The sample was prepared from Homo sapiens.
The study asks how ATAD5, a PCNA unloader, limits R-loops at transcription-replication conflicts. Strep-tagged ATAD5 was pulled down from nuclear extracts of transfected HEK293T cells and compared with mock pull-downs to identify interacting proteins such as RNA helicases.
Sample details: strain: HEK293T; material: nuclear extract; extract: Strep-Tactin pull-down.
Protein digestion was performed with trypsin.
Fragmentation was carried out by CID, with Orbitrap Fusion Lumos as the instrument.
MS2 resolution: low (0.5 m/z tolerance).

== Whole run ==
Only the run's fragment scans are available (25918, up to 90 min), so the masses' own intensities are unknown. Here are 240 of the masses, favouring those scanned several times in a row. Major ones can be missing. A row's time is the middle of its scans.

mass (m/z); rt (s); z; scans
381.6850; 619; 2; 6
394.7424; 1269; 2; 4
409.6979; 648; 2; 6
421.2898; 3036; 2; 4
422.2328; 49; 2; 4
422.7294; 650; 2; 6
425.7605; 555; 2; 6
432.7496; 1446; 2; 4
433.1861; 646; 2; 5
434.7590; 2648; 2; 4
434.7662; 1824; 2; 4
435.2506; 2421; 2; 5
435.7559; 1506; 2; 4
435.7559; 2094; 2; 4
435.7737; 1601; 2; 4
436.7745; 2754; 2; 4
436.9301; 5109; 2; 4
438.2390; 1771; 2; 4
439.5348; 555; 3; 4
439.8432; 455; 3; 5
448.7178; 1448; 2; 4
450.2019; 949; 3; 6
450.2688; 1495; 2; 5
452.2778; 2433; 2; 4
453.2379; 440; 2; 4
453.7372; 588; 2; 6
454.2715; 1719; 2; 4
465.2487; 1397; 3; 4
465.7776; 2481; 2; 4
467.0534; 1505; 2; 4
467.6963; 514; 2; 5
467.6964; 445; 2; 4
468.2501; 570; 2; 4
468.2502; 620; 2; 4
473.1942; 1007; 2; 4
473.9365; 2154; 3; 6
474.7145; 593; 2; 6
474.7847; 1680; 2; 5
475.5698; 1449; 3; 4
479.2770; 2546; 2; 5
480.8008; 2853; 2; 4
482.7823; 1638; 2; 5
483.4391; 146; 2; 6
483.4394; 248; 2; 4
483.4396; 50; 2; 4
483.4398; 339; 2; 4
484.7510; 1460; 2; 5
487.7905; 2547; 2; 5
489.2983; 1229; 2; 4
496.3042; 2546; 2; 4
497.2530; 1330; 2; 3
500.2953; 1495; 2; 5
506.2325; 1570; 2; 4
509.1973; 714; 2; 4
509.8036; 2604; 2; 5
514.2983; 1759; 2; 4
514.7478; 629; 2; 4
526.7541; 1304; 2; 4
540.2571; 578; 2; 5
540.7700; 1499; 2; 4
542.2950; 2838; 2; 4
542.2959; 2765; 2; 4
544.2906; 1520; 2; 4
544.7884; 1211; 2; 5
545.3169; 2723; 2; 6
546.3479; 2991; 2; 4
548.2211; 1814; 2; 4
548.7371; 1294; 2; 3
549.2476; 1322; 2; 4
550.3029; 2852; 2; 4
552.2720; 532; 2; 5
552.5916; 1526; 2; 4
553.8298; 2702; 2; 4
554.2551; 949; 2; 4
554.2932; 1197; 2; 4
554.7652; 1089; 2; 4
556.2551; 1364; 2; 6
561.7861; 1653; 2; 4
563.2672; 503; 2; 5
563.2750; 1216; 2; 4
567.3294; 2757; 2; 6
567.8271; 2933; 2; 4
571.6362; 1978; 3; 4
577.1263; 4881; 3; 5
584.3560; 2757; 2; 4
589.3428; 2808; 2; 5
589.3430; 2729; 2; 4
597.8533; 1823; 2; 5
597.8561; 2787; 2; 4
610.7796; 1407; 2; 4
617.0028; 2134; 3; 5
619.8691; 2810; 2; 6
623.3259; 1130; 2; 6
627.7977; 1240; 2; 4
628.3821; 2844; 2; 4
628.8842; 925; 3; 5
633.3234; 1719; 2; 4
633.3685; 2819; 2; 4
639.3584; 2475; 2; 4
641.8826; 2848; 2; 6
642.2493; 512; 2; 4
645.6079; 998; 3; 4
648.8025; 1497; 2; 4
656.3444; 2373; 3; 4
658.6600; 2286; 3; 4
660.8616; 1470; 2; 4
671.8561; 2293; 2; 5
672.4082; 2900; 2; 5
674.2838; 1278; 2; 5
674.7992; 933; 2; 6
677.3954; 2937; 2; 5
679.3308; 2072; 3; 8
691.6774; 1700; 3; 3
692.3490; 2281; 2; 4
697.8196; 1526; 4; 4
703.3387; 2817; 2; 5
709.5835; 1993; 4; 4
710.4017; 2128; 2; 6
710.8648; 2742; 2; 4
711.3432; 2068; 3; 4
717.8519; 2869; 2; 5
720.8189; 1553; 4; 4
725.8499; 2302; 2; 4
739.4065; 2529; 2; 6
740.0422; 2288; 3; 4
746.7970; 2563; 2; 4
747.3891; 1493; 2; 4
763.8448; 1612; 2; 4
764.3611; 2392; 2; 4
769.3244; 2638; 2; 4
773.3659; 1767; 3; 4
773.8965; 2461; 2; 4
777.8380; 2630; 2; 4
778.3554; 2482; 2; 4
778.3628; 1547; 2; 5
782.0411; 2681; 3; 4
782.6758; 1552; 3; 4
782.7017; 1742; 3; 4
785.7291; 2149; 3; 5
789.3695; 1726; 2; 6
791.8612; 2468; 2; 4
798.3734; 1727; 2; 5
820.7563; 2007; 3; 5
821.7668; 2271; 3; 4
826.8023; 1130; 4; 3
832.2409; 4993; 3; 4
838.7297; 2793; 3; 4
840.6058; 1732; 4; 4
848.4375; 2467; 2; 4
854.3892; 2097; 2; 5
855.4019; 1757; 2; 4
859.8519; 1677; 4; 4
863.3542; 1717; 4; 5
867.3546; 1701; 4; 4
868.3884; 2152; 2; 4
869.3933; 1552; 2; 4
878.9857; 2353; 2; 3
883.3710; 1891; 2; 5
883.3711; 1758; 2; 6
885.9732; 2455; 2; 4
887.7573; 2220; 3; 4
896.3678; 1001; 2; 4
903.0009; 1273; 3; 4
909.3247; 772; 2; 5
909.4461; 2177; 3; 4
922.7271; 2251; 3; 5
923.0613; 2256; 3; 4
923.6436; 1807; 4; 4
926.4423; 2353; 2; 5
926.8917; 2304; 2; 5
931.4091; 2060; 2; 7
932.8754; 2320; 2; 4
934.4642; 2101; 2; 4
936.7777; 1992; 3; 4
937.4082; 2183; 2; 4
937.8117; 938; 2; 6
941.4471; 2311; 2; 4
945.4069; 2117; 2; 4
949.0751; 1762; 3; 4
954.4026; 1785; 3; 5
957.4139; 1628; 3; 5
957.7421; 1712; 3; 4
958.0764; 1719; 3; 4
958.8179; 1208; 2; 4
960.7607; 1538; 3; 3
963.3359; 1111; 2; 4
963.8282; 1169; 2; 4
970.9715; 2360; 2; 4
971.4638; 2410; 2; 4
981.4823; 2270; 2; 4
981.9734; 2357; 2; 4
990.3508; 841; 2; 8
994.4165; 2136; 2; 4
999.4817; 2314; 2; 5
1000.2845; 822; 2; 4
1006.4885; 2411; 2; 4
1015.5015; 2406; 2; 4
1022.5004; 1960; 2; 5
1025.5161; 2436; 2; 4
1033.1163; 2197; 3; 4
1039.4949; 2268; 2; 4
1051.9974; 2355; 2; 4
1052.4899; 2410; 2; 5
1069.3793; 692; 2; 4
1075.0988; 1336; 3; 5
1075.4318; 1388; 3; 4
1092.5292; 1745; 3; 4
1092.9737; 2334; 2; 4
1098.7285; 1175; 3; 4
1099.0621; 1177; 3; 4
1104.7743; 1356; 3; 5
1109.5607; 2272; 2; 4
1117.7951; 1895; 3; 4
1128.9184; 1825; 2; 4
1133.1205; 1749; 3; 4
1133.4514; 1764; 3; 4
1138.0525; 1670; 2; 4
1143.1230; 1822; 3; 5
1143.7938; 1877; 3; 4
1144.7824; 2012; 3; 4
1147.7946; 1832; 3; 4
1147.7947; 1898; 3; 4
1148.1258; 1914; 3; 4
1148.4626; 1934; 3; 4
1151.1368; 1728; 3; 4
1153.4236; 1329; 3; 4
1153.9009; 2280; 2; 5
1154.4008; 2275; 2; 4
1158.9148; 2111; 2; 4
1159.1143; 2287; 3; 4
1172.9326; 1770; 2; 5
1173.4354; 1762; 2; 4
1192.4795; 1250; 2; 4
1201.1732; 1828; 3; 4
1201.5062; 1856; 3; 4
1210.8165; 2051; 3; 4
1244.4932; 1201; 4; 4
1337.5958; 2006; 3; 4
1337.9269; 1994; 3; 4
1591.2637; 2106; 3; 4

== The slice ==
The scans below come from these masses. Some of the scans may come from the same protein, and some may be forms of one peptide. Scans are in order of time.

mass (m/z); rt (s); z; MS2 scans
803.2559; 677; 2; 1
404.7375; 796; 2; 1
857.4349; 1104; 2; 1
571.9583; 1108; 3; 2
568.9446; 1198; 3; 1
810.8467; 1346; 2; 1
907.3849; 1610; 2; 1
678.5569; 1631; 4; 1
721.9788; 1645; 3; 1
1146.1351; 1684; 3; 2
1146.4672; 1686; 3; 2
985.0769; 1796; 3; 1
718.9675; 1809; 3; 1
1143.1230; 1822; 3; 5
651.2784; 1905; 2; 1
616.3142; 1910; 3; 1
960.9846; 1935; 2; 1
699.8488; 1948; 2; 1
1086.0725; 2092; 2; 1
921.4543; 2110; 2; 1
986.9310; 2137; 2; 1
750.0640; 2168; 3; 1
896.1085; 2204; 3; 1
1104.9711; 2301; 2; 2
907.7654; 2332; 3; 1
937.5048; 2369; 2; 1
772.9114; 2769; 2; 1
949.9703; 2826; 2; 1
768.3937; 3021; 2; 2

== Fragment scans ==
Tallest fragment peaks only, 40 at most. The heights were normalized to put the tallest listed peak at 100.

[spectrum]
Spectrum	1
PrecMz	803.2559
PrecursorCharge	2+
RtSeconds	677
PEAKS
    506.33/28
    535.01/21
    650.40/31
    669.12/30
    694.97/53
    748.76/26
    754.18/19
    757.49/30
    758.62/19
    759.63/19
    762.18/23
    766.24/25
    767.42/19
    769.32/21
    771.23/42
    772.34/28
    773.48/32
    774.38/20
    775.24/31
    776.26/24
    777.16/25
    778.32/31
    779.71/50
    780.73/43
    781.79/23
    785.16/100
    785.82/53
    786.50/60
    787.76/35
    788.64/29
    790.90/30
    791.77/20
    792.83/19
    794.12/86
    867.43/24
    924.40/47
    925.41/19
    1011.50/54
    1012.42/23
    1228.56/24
Peaks accounted for: 506.33 (y5), 650.40 (y7), 867.43 (y9), 924.40 (y10), 1011.50 (y11), 1228.56 (y13), 694.97 (y14(2+)), 778.32 (b8-H2O), 794.12 (parent-H2O(2+)), 925.41 (y10 isotope), 1012.42 (y11 isotope)
ID: GC(+57.02)C(+57.02)GC(+57.02)SGGC(+57.02)GSGC(+57.02)GGR - high, 99%

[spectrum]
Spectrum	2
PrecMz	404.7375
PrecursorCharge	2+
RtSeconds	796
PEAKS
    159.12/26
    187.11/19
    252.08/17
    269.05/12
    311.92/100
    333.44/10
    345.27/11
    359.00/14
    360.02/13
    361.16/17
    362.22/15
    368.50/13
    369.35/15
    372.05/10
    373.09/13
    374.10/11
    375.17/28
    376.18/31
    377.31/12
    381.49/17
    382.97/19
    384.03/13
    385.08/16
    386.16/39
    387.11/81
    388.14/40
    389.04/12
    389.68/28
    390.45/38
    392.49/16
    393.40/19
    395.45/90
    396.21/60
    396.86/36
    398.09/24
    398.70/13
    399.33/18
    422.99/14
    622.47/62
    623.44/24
Peaks accounted for: nothing assigned
ID: unassigned

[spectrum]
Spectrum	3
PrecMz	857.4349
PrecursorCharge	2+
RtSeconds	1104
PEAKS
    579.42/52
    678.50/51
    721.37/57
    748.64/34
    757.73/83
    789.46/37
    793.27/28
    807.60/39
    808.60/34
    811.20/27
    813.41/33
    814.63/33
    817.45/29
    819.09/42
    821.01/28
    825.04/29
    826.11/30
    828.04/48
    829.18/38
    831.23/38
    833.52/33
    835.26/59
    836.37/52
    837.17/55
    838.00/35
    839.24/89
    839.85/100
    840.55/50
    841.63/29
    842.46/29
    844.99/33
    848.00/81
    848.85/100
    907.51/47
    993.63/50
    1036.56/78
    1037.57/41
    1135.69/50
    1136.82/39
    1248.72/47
Peaks accounted for: 721.37 (y6), 907.51 (y8), 1036.56 (y9), 1135.69 (y10), 1248.72 (y11), 757.73 (y13(2+)), 579.42 (b5), 678.50 (b6), 807.60 (b7), 993.63 (b9), 848.85 (parent-H2O(2+)), 1037.57 (y9 isotope), 1136.82 (y10 isotope)
ID: SLHQLVEADKC(+57.02)GTQK - high, 99%

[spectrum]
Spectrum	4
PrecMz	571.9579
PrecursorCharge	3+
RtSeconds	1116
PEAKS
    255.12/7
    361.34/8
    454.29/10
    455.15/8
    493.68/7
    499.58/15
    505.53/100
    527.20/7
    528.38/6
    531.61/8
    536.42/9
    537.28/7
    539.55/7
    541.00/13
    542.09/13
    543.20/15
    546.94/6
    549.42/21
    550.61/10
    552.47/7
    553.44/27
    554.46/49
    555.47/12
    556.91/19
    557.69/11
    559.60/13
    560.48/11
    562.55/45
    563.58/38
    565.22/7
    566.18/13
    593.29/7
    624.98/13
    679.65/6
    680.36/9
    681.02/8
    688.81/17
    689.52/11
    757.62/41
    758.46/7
Peaks accounted for: 593.29 (y5), 361.34 (y6(2+)), 454.29 (y8(2+)), 624.98 (y11(2+)), 688.81 (y12(2+)), 757.62 (y13(2+)), 505.53 (y13(3+)), 543.20 (y14(3+)), 552.47 (b10-H2O(2+)), 566.18 (parent-H2O(3+))
ID: SLHQLVEADKC(+57.02)GTQK - fairly high, 90%

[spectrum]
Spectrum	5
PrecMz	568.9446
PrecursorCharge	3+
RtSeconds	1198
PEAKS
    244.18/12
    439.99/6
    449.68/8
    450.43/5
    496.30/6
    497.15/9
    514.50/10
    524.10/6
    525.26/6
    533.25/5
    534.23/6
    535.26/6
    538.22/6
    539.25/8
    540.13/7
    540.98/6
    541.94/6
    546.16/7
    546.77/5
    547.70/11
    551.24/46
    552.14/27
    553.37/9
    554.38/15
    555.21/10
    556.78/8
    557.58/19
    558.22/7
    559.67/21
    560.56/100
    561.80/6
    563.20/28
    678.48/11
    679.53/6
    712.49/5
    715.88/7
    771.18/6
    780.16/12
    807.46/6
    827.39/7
Relative to scan 3, this peptide measures about 9.04 Da lighter. The peaks in common include that scan's b6 and b7. Moved by the same mass: that scan's y6 to 712.49.
Peaks accounted for: 712.49 (y6), 827.39 (y7), 449.68 (y8(2+)), 514.50 (y9(2+)), 678.48 (b6), 807.46 (b7), 439.99 (b8(2+)), 497.15 (b9(2+)), 715.88 (b13(2+)), 780.16 (b14(2+)), 551.24 (a5), 563.20 (parent-H2O(3+)), 679.53 (b6 isotope)
ID: SLHQLVEADKC(+47.98)GTQK - fairly high, 85%

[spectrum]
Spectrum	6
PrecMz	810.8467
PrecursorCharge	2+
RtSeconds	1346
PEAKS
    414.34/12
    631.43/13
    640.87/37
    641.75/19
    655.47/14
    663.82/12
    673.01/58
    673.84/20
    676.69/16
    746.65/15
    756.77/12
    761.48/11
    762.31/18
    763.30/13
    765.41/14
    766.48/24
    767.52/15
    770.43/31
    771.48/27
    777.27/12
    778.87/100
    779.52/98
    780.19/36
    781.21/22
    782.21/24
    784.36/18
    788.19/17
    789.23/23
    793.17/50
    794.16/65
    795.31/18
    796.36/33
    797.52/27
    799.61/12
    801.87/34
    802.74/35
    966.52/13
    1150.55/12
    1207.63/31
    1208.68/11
Peaks accounted for: 655.47 (y5), 770.43 (y6), 1150.55 (y9), 1207.63 (y10), 673.01 (y11(2+)), 414.34 (b3), 631.43 (b5), 794.16 (b6), 966.52 (b8), 801.87 (parent-H2O(2+)), 802.74 (parent-NH3(2+)), 795.31 (b6 isotope), 1208.68 (y10 isotope)
ID: LYHGC(+57.02)YGDIM(+15.99)TM(+15.99)K - high, 99%

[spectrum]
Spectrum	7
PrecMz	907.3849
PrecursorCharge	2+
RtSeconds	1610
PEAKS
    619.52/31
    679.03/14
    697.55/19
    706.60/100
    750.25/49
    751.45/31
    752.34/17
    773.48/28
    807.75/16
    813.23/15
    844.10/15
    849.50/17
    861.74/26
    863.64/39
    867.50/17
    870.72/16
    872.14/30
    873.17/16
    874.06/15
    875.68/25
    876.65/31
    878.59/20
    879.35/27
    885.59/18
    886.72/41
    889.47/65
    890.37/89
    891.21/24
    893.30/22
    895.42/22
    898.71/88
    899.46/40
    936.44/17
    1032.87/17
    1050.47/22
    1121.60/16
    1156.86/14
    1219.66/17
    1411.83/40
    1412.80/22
Peaks accounted for: 619.52 (y5), 750.25 (y6), 849.50 (y7), 936.44 (y8), 1050.47 (y9), 1121.60 (y10), 878.59 (b9), 1219.66 (y11-NH3), 898.71 (parent-H2O(2+))
ID: TSGATC(+57.02)DANSVMNC(+57.02)GIR - fairly high, 90%

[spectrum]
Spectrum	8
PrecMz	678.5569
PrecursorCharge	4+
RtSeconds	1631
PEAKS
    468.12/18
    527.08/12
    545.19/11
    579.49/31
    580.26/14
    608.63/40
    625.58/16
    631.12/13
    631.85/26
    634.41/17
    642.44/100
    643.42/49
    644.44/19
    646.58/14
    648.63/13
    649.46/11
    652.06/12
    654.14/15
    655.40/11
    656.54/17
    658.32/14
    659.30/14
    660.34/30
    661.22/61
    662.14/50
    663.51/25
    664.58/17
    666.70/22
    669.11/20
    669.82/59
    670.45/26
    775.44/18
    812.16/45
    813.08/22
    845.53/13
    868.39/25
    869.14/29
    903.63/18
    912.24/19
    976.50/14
Peaks accounted for: 545.19 (y4), 642.44 (y5), 976.50 (y8), 812.16 (b13(2+)), 868.39 (b14(2+)), 579.49 (b14(3+)), 912.24 (b15(2+)), 608.63 (b15(3+)), 643.42 (y5 isotope)
ID: VSC(+57.02)HTTC(+57.02)YRPTC(+57.02)VISSC(+57.02)PRPLC(+57.02) - medium, 80%

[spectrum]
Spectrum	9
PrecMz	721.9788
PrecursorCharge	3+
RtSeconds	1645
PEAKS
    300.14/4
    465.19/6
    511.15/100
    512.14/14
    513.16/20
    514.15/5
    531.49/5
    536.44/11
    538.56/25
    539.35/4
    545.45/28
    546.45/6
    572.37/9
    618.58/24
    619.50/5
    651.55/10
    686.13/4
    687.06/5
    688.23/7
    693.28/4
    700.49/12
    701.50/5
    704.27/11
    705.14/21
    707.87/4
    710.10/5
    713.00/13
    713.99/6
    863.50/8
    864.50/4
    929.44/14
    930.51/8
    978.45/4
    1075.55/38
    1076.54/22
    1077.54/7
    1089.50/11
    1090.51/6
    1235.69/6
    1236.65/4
Peaks accounted for: 572.37 (y4), 700.49 (y5), 863.50 (y6), 978.45 (y7), 1075.55 (y8), 538.56 (y8(2+)), 1235.69 (y9), 618.58 (y9(2+)), 513.16 (b4), 929.44 (b8), 465.19 (b8(2+)), 1089.50 (b9), 545.45 (b9(2+)), 651.55 (b11(2+)), 536.44 (b9-H2O(2+)), 514.15 (b4 isotope), 701.50 (y5 isotope), 864.50 (y6 isotope), 930.51 (b8 isotope), 1076.54 (y8 isotope), 1090.51 (b9 isotope), 1236.65 (y9 isotope)
ID: SKC(+57.02)HESTVC(+57.02)PDYQSYFR - fairly high, 90%

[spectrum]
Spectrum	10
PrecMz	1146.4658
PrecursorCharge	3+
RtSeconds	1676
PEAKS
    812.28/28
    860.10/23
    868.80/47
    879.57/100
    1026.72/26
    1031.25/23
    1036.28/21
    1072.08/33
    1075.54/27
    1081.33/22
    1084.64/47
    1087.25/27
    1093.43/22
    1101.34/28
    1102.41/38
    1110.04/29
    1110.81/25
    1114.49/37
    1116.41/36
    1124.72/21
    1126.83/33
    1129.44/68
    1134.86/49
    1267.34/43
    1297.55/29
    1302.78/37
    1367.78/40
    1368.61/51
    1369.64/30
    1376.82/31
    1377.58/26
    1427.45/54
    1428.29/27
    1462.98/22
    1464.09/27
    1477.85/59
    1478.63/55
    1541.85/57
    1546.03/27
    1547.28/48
Peaks accounted for: nothing assigned
ID: no peptide assigned

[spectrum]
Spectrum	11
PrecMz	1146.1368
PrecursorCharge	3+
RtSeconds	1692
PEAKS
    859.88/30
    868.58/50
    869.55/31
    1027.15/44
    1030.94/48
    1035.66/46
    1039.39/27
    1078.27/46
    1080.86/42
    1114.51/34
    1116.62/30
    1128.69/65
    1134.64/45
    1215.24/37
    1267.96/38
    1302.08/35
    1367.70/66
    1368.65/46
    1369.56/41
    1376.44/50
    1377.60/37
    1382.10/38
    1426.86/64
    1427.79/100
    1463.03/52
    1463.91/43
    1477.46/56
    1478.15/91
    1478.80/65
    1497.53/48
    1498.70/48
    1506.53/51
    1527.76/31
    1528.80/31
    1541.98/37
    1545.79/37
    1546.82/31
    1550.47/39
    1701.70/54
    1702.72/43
Peaks accounted for: 1114.51 (y9), 1367.70 (y11), 1527.76 (y12), 1701.70 (y14), 1376.44 (y22(2+)), 1426.86 (y23(2+)), 1477.46 (y24(2+)), 1545.79 (y25(2+)), 1030.94 (y25(3+)), 868.58 (b14(2+)), 1035.66 (b17(2+)), 1463.03 (b24(2+)), 859.88 (b14-NH3(2+) or b14-H2O(2+)), 1368.65 (y11 isotope), 1528.80 (y12 isotope), 1702.72 (y14 isotope)
ID: VSC(+57.02)HTTC(+57.02)YRPTC(+57.02)VISSC(+57.02)PRPLC(+57.02)C(+57.02)ASSC(+57.02)C(+57.02) - fairly high, 90%

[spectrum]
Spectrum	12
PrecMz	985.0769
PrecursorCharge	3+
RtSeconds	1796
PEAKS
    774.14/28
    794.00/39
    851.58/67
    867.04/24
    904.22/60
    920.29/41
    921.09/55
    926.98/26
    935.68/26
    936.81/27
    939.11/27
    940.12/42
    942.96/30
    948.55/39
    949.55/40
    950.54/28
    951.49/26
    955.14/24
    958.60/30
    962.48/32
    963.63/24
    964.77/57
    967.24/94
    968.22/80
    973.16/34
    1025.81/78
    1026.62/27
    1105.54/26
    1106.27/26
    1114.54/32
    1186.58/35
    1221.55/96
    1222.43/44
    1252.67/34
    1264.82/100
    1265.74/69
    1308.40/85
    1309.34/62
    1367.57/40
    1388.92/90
Against scan 11, this peptide measures about 483.18 Da lighter. The peaks in common include scan 11's y9 and y11. Moved by the same mass, divided by the ion's charge: scan 11's b17(2+) to 794.00 (b13(2+) here).
Peaks accounted for: 904.22 (y7), 1114.54 (y9), 1367.57 (y11), 851.58 (y14(2+)), 1252.67 (b10), 794.00 (b13(2+)), 1025.81 (b17(2+)), 1105.54 (b18(2+)), 1264.82 (b21(2+)), 1308.40 (b22(2+))
ID: TTC(+57.02)YRPTC(+57.02)VISSC(+57.02)PRPLC(+57.02)C(+57.02)ASSC(+57.02)C(+57.02) - low, 55%

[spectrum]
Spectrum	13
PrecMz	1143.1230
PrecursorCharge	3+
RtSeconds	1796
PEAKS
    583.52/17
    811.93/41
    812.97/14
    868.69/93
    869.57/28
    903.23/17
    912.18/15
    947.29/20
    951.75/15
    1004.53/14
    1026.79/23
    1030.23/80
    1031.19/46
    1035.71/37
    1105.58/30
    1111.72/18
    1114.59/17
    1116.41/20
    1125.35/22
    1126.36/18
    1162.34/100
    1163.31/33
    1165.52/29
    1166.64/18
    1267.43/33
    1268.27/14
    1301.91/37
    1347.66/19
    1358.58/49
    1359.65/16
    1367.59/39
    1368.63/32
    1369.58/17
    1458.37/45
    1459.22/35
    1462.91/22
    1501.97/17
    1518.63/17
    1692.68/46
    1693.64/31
Peaks accounted for: 1105.58 (y9), 1358.58 (y11), 1518.63 (y12), 1692.68 (y14), 1165.52 (b9), 583.52 (b9(2+)), 811.93 (b13(2+)), 868.69 (b14(2+)), 912.18 (b15(2+)), 1035.71 (b17(2+)), 1162.34 (b19(2+)), 1267.43 (b21(2+)), 1458.37 (b24(2+)), 1501.97 (b25(2+)), 1026.79 (b17-H2O(2+)), 903.23 (b15-H2O(2+) or y15(2+)), 1166.64 (b9 isotope), 1359.65 (y11 isotope), 1693.64 (y14 isotope)
ID: VSC(+57.02)HTTC(+57.02)YRPTC(+57.02)VISSC(+57.02)PRPLC(+47.98)C(+57.02)ASSC(+57.02)C(+57.02) - very low, 35%

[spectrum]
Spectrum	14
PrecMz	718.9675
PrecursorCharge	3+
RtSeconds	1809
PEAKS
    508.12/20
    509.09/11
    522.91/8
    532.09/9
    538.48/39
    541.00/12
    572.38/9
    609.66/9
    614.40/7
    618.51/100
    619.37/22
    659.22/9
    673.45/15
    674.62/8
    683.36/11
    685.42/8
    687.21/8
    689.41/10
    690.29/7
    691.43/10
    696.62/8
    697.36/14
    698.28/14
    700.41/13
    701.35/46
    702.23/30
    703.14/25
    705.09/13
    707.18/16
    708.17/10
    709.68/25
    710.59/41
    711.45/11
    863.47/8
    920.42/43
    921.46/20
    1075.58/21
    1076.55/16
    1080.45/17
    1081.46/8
Peaks accounted for: 572.38 (y4), 700.41 (y5), 863.47 (y6), 1075.58 (y8), 538.48 (y8(2+)), 618.51 (y9(2+)), 920.42 (b8), 1080.45 (b9), 541.00 (b9(2+)), 683.36 (y5-NH3), 921.46 (b8 isotope), 1076.55 (y8 isotope), 1081.46 (b9 isotope)
ID: SKC(+47.98)HESTVC(+57.02)PDYQSYFR - very low, 35%

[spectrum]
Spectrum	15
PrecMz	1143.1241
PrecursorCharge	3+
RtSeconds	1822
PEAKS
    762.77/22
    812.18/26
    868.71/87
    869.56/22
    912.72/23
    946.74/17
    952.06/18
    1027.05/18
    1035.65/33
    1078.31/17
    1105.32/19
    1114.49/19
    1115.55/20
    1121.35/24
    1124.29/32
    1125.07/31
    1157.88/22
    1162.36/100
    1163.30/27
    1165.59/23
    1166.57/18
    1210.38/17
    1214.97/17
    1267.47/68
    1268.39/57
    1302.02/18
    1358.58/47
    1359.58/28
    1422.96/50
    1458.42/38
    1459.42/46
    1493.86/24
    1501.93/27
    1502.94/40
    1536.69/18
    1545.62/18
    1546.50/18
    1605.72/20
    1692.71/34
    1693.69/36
Peaks accounted for: 1114.49 (y9), 1214.97 (y20(2+)), 1157.88 (b19(2+)), 1422.96 (b23(2+)), 1458.42 (b24(2+)), 1501.93 (b25(2+)), 1545.62 (y25(2+) or b26(2+))
ID: VSC(+47.98)HTTC(+57.02)YRPTC(+57.02)VISSC(+57.02)PRPLC(+57.02)C(+57.02)ASSC(+57.02)C(+57.02) - very low, 30%

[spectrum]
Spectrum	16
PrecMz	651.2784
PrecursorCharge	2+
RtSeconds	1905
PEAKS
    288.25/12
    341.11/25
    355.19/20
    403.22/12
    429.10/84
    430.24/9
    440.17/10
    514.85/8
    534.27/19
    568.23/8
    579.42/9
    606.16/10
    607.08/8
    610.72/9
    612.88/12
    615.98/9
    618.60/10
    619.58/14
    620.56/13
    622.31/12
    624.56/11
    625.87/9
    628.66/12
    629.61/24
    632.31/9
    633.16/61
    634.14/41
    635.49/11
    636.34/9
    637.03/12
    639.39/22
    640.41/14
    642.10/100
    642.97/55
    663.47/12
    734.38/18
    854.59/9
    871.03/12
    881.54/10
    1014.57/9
Peaks accounted for: 288.25 (y2), 403.22 (y3), 534.27 (y4), 663.47 (y5), 734.38 (y6), 881.54 (y7), 514.85 (y8(2+)), 579.42 (y9(2+)), 568.23 (b5), 639.39 (b6), 642.10 (parent-H2O(2+))
ID: GSEM(+15.99)FAEMDLR - high, 99%

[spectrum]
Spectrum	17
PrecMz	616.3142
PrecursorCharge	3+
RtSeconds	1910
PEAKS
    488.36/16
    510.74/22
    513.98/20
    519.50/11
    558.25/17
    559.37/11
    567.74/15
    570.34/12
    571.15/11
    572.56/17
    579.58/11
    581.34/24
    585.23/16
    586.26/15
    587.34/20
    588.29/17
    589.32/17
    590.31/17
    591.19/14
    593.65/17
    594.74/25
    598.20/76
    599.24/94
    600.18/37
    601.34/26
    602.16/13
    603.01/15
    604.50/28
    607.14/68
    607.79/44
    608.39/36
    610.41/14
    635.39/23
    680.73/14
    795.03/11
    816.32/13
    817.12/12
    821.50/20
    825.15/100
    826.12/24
Peaks accounted for: 488.36 (y4), 635.39 (y5), 821.50 (y7), 519.50 (y9(2+)), 825.15 (y13(2+)), 513.98 (b8(2+)), 607.14 (b10(2+))
ID: VVYREYTDGEFVEIK - fairly high, 90%

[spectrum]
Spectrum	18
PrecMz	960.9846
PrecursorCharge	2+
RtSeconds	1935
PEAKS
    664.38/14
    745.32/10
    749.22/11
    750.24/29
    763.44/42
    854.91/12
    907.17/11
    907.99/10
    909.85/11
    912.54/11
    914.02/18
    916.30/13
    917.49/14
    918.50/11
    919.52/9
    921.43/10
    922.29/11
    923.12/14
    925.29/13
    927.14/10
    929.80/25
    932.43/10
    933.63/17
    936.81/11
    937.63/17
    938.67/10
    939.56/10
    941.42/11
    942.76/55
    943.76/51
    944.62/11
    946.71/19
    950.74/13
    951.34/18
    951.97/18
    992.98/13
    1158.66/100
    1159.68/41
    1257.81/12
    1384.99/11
Peaks accounted for: 946.71 (y8), 1158.66 (y10), 1257.81 (y11), 664.38 (b6), 763.44 (b7), 951.97 (parent-H2O(2+)), 1159.68 (y10 isotope)
ID: ITAVC(+47.98)KVPDESEVVVER - low, 40%

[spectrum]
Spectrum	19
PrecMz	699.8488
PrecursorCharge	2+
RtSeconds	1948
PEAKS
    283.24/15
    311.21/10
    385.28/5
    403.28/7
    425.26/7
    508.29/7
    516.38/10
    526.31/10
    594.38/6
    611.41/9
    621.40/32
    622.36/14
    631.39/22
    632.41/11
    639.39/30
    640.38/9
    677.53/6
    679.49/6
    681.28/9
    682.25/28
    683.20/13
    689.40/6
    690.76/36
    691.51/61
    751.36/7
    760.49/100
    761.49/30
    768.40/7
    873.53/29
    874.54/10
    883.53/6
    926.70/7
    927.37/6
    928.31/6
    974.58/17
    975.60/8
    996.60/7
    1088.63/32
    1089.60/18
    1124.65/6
Peaks accounted for: 403.28 (y3), 516.38 (y4), 631.39 (y5), 760.49 (y6), 873.53 (y7), 974.58 (y8), 1088.63 (y9), 311.21 (b2), 425.26 (b3), 526.31 (b4), 639.39 (b5), 768.40 (b6), 883.53 (b7), 996.60 (b8), 1124.65 (b9), 385.28 (y3-H2O), 508.29 (b4-H2O), 621.40 (b5-H2O), 751.36 (b6-NH3), 283.24 (a2), 611.41 (a5), 690.76 (parent-H2O(2+)), 632.41 (y5 isotope), 640.38 (b5 isotope), 761.49 (y6 isotope), 874.54 (y7 isotope), 975.60 (y8 isotope), 1089.60 (y9 isotope)
ID: YFNTIEDLQQK - high, 99%

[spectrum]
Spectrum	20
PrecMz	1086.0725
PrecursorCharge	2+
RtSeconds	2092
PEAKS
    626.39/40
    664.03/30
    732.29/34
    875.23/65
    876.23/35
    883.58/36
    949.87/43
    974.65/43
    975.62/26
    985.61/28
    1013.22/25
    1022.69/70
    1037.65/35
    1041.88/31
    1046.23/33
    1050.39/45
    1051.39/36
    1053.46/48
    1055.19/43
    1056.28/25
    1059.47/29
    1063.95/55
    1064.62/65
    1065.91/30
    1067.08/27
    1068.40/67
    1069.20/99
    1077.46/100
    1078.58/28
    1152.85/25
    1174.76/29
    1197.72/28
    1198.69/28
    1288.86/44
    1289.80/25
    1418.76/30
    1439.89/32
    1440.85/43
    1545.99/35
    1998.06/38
Peaks accounted for: 732.29 (y6), 974.65 (y8), 1174.76 (y10), 1288.86 (y11), 1545.99 (y13), 626.39 (b5), 883.58 (b7), 1068.40 (b9), 1197.72 (b10), 1439.89 (b12), 1077.46 (parent-H2O(2+)), 975.62 (y8 isotope), 1289.80 (y11 isotope)
ID: VRQLEQENAELETTLLER - fairly high, 90%

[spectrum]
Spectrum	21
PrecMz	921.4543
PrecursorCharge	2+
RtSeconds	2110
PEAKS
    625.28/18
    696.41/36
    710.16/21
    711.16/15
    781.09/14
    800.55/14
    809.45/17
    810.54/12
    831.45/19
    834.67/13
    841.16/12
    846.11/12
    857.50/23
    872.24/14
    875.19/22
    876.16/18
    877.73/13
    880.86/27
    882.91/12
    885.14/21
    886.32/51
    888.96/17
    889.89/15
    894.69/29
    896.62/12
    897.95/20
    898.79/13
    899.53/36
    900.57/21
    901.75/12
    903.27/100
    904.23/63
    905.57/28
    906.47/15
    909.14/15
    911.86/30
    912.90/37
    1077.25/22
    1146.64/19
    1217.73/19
Peaks accounted for: nothing assigned
ID: no confident match

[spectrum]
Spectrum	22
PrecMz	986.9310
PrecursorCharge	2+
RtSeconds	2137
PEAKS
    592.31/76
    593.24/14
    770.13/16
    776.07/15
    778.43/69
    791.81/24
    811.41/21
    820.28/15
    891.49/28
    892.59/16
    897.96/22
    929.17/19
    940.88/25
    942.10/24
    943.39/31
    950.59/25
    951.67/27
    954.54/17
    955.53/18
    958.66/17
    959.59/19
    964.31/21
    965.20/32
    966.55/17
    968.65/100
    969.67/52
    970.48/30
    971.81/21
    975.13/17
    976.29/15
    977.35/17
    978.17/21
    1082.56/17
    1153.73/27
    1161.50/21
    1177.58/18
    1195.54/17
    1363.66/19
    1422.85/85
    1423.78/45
Peaks accounted for: 592.31 (y5), 778.43 (y7), 891.49 (y8), 1153.73 (y10), 1422.85 (y13), 820.28 (b8), 1082.56 (b10), 1195.54 (b11), 1177.58 (b11-H2O), 1363.66 (b13-H2O), 978.17 (parent-H2O(2+)), 593.24 (y5 isotope), 892.59 (y8 isotope), 1423.78 (y13 isotope)
ID: DSSTC(+57.02)PGDYVLSVSENSR - fairly high, 90%

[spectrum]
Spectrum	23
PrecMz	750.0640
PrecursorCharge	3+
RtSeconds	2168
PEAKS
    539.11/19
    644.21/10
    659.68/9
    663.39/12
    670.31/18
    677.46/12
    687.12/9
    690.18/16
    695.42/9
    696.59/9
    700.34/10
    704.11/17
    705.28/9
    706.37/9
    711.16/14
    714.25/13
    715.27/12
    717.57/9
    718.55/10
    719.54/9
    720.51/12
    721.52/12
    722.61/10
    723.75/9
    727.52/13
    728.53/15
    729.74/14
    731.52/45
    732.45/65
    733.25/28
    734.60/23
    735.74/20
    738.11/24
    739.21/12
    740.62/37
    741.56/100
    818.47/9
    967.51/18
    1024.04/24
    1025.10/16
Peaks accounted for: 738.11 (b13(2+))
ID: VTQILVELRSSTFPESANEK - low, 60%

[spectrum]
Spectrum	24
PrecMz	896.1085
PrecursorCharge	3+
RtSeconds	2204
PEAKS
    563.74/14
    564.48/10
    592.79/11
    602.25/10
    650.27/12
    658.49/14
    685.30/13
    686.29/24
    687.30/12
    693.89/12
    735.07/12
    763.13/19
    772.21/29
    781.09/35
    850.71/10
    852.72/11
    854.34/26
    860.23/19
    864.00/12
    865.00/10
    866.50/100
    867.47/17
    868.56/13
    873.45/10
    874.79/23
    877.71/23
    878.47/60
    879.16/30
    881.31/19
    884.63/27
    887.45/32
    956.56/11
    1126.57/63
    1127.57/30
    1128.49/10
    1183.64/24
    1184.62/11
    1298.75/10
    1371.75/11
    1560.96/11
Peaks accounted for: 866.50 (y8), 1126.57 (y10), 1183.64 (y11), 1371.75 (y13), 956.56 (b9), 658.49 (b12(2+)), 1560.96 (b15), 781.09 (b15(2+)), 772.21 (b15-H2O(2+)), 867.47 (y8 isotope), 1127.57 (y10 isotope), 1184.62 (y11 isotope)
ID: GLGSNERLEFIVSTGPYPSESAM(+15.99)TK - low, 60%

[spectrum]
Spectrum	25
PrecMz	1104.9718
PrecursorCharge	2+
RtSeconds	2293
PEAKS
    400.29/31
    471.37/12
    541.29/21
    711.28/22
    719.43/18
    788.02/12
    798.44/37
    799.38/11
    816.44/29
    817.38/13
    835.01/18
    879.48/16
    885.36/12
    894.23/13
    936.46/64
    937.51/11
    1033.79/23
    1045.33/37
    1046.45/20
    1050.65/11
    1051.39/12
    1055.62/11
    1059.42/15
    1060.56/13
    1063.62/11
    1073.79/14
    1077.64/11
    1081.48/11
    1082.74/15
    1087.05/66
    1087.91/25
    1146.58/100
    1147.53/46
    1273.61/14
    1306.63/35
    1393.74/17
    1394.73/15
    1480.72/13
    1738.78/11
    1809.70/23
Peaks accounted for: 400.29 (y4), 471.37 (y5), 719.43 (y7), 879.48 (y8), 936.46 (y9), 1146.58 (y11), 1306.63 (y12), 1393.74 (y13), 1480.72 (y14), 835.01 (y16(2+)), 1033.79 (y19(2+)), 541.29 (b4), 816.44 (b7), 1063.62 (b9), 1273.61 (b11), 1738.78 (b15), 1809.70 (b16), 711.28 (b6-H2O), 798.44 (b7-H2O), 885.36 (b8-H2O), 1045.33 (b9-H2O), 799.38 (b7-H2O isotope), 817.38 (b7 isotope), 937.51 (y9 isotope), 1046.45 (b9-H2O isotope), 1147.53 (y11 isotope), 1394.73 (y13 isotope)
ID: (+42.01)-TSFYSTSSC(+57.02)PLGC(+57.02)TM(+15.99)APGAR - high, 99%

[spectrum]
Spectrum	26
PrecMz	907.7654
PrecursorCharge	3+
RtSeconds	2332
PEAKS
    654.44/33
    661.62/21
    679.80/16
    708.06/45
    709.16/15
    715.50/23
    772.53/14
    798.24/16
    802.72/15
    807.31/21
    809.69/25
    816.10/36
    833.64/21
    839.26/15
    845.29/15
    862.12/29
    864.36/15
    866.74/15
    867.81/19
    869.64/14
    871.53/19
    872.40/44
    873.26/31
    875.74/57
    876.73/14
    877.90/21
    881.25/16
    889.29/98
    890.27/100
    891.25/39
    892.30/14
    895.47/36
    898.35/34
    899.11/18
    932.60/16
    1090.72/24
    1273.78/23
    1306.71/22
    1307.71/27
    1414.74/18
Peaks accounted for: nothing assigned
ID: unknown

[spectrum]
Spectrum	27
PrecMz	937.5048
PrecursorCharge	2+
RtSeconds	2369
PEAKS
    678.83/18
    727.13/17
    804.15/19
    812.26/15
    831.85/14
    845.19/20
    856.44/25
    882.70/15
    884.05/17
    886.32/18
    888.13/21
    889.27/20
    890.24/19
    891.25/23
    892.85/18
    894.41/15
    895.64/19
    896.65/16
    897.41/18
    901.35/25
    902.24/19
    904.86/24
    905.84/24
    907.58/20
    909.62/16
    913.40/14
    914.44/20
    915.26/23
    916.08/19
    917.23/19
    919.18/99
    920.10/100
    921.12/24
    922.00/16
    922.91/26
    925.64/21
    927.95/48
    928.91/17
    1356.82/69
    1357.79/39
Peaks accounted for: 1356.82 (y13), 678.83 (y13(2+)), 856.44 (b8), 913.40 (b9), 895.64 (b9-H2O), 1357.79 (y13 isotope)
ID: AGYIIPLQGPGLTTTESR - very low, 30%

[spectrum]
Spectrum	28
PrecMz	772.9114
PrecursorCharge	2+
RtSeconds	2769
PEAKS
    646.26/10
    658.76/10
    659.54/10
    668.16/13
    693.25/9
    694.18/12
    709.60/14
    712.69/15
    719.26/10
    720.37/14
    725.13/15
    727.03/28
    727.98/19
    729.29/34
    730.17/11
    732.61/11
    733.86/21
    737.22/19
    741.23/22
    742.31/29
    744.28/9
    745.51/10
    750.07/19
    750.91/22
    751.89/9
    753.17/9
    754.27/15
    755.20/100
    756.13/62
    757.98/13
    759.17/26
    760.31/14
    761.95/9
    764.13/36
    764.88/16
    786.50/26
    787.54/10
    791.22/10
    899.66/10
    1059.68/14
Peaks accounted for: 729.29 (y6), 786.50 (y7), 646.26 (b6), 759.17 (b7), 741.23 (b7-H2O), 764.13 (parent-H2O(2+)), 730.17 (y6 isotope), 760.31 (b7 isotope), 787.54 (y7 isotope)
ID: DIC(+57.02)SGLIGPLLVC(+57.02)K - fairly high, 90%

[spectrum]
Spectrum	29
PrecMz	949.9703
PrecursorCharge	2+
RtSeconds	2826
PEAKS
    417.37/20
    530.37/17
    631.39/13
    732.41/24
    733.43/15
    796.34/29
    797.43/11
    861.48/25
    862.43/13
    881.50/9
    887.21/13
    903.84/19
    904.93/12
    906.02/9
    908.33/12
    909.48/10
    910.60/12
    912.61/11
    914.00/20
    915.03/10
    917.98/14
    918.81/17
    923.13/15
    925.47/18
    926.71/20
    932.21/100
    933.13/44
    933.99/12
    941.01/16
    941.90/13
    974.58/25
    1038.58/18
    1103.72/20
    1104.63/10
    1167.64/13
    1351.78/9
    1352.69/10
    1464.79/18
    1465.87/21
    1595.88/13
Relative to scan 20, the neutral mass is about 272.20 Da lighter. The peaks in common include scan 20's y6 and y8. Moved by the same mass: scan 20's b9 to 796.34 (b7 here), b10 to 925.47 (b8 here), b12 to 1167.64 (b10 here).
Peaks accounted for: 417.37 (y3), 530.37 (y4), 631.39 (y5), 732.41 (y6), 861.48 (y7), 974.58 (y8), 1103.72 (y9), 796.34 (b7), 925.47 (b8), 1038.58 (b9), 1167.64 (b10), 1595.88 (b14), 908.33 (b8-NH3), 1351.78 (b12-H2O), 1352.69 (b12-NH3), 1464.79 (b13-H2O), 1465.87 (b13-NH3), 941.01 (parent-H2O(2+)), 797.43 (b7 isotope), 862.43 (y7 isotope), 1104.63 (y9 isotope)
ID: (-17.03)-QLEQENAELETTLLER - high, 99%

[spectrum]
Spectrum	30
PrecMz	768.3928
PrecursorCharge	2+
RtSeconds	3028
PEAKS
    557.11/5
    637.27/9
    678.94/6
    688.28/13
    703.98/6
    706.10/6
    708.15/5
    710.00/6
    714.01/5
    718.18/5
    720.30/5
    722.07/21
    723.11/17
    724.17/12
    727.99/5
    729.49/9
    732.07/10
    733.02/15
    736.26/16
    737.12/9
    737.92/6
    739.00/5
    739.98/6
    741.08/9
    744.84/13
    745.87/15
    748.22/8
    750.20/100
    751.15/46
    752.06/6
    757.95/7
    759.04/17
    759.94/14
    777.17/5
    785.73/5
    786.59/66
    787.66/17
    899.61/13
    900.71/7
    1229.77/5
Peaks accounted for: 729.49 (y6), 786.59 (y7), 899.61 (y8), 637.27 (b6), 750.20 (b7), 1229.77 (b12), 751.15 (b7 isotope), 787.66 (y7 isotope), 900.71 (y8 isotope)
ID: DIC(+47.98)SGLIGPLLVC(+57.02)K - very low, 35%

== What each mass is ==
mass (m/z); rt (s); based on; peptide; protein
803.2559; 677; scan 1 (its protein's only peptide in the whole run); GC(+57.02)C(+57.02)GC(+57.02)SGGC(+57.02)GSGC(+57.02)GGR; KRTAP5-5 (or a close relative), a contaminant (rests on one peptide)
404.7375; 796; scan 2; no label; -
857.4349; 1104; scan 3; SLHQLVEADKC(+57.02)GTQK; KRT37 (or a close relative), a contaminant
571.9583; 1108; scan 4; SLHQLVEADKC(+57.02)GTQK; KRT37 (or a close relative), a contaminant
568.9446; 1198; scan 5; SLHQLVEADKC(+47.98)GTQK; KRT37 (or a close relative), a contaminant
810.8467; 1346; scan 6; LYHGC(+57.02)YGDIM(+15.99)TM(+15.99)K; LYG2
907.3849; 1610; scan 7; TSGATC(+57.02)DANSVMNC(+57.02)GIR; LYG2
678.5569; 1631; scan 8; VSC(+57.02)HTTC(+57.02)YRPTC(+57.02)VISSC(+57.02)PRPLC(+57.02) (uncertain); KRTAP4-9 (or a close relative), a contaminant, if the peptide is right
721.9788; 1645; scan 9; SKC(+57.02)HESTVC(+57.02)PDYQSYFR; KRT37 (or a close relative), a contaminant
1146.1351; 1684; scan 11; VSC(+57.02)HTTC(+57.02)YRPTC(+57.02)VISSC(+57.02)PRPLC(+57.02)C(+57.02)ASSC(+57.02)C(+57.02); KRTAP4-9 (or a close relative), a contaminant
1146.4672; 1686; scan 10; no label; -
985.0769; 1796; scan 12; TTC(+57.02)YRPTC(+57.02)VISSC(+57.02)PRPLC(+57.02)C(+57.02)ASSC(+57.02)C(+57.02) (uncertain); KRTAP4-9 (or a close relative), a contaminant, if the peptide is right
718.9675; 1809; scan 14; SKC(+47.98)HESTVC(+57.02)PDYQSYFR (only a guess); KRT37 (or a close relative), a contaminant, if the peptide is right
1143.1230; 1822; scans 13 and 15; VSC(+57.02)HTTC(+57.02)YRPTC(+57.02)VISSC(+57.02)PRPLC(+47.98)C(+57.02)ASSC(+57.02)C(+57.02) (only a guess); KRTAP4-9 (or a close relative), a contaminant, if the peptide is right
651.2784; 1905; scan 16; GSEM(+15.99)FAEMDLR; LYG2
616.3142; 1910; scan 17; VVYREYTDGEFVEIK; HEPHL1
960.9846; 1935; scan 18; ITAVC(+47.98)KVPDESEVVVER (only a guess); TGM3, if the peptide is right
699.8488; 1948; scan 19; YFNTIEDLQQK; KRT40 (or a close relative)
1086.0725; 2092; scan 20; VRQLEQENAELETTLLER; KRT37 (or a close relative), a contaminant
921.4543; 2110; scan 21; no label; -
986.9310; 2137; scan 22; DSSTC(+57.02)PGDYVLSVSENSR; CRKL
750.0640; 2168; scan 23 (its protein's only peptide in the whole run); VTQILVELRSSTFPESANEK (uncertain); CCDC186, if the peptide is right (rests on one peptide)
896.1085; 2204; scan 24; GLGSNERLEFIVSTGPYPSESAM(+15.99)TK (uncertain); TGM3, if the peptide is right
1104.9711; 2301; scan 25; (+42.01)-TSFYSTSSC(+57.02)PLGC(+57.02)TM(+15.99)APGAR; KRT37 (or a close relative), a contaminant
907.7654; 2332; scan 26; no label; -
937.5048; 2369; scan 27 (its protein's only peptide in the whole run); AGYIIPLQGPGLTTTESR (only a guess); GAA, if the peptide is right (rests on one peptide)
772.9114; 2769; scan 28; DIC(+57.02)SGLIGPLLVC(+57.02)K; HEPHL1
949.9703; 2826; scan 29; (-17.03)-QLEQENAELETTLLER; KRT37 (or a close relative), a contaminant
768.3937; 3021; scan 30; DIC(+47.98)SGLIGPLLVC(+57.02)K (only a guess); HEPHL1, if the peptide is right

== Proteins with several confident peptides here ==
- Scans 3, 4, 5, 9, 20, 25 and 29: 5 peptides of Keratin, type I cuticular Ha7 (KRT37, O76014), a common contaminant. These scans cover residues 2-21, 122-156 and 198-212 of its 449 residues. Scan 14 may belong here too.
- Scans 6, 7 and 16: 3 peptides of Lysozyme g-like protein 2 (LYG2, Q86SG7). These scans cover residues 35-75 of its 212 residues.
- Scans 17 and 28: 2 peptides of Ferroxidase HEPHL1 (HEPHL1, Q6MZM0). These scans cover residues 195-208 and 785-799 of its 1159 residues. Scan 30 may belong here too.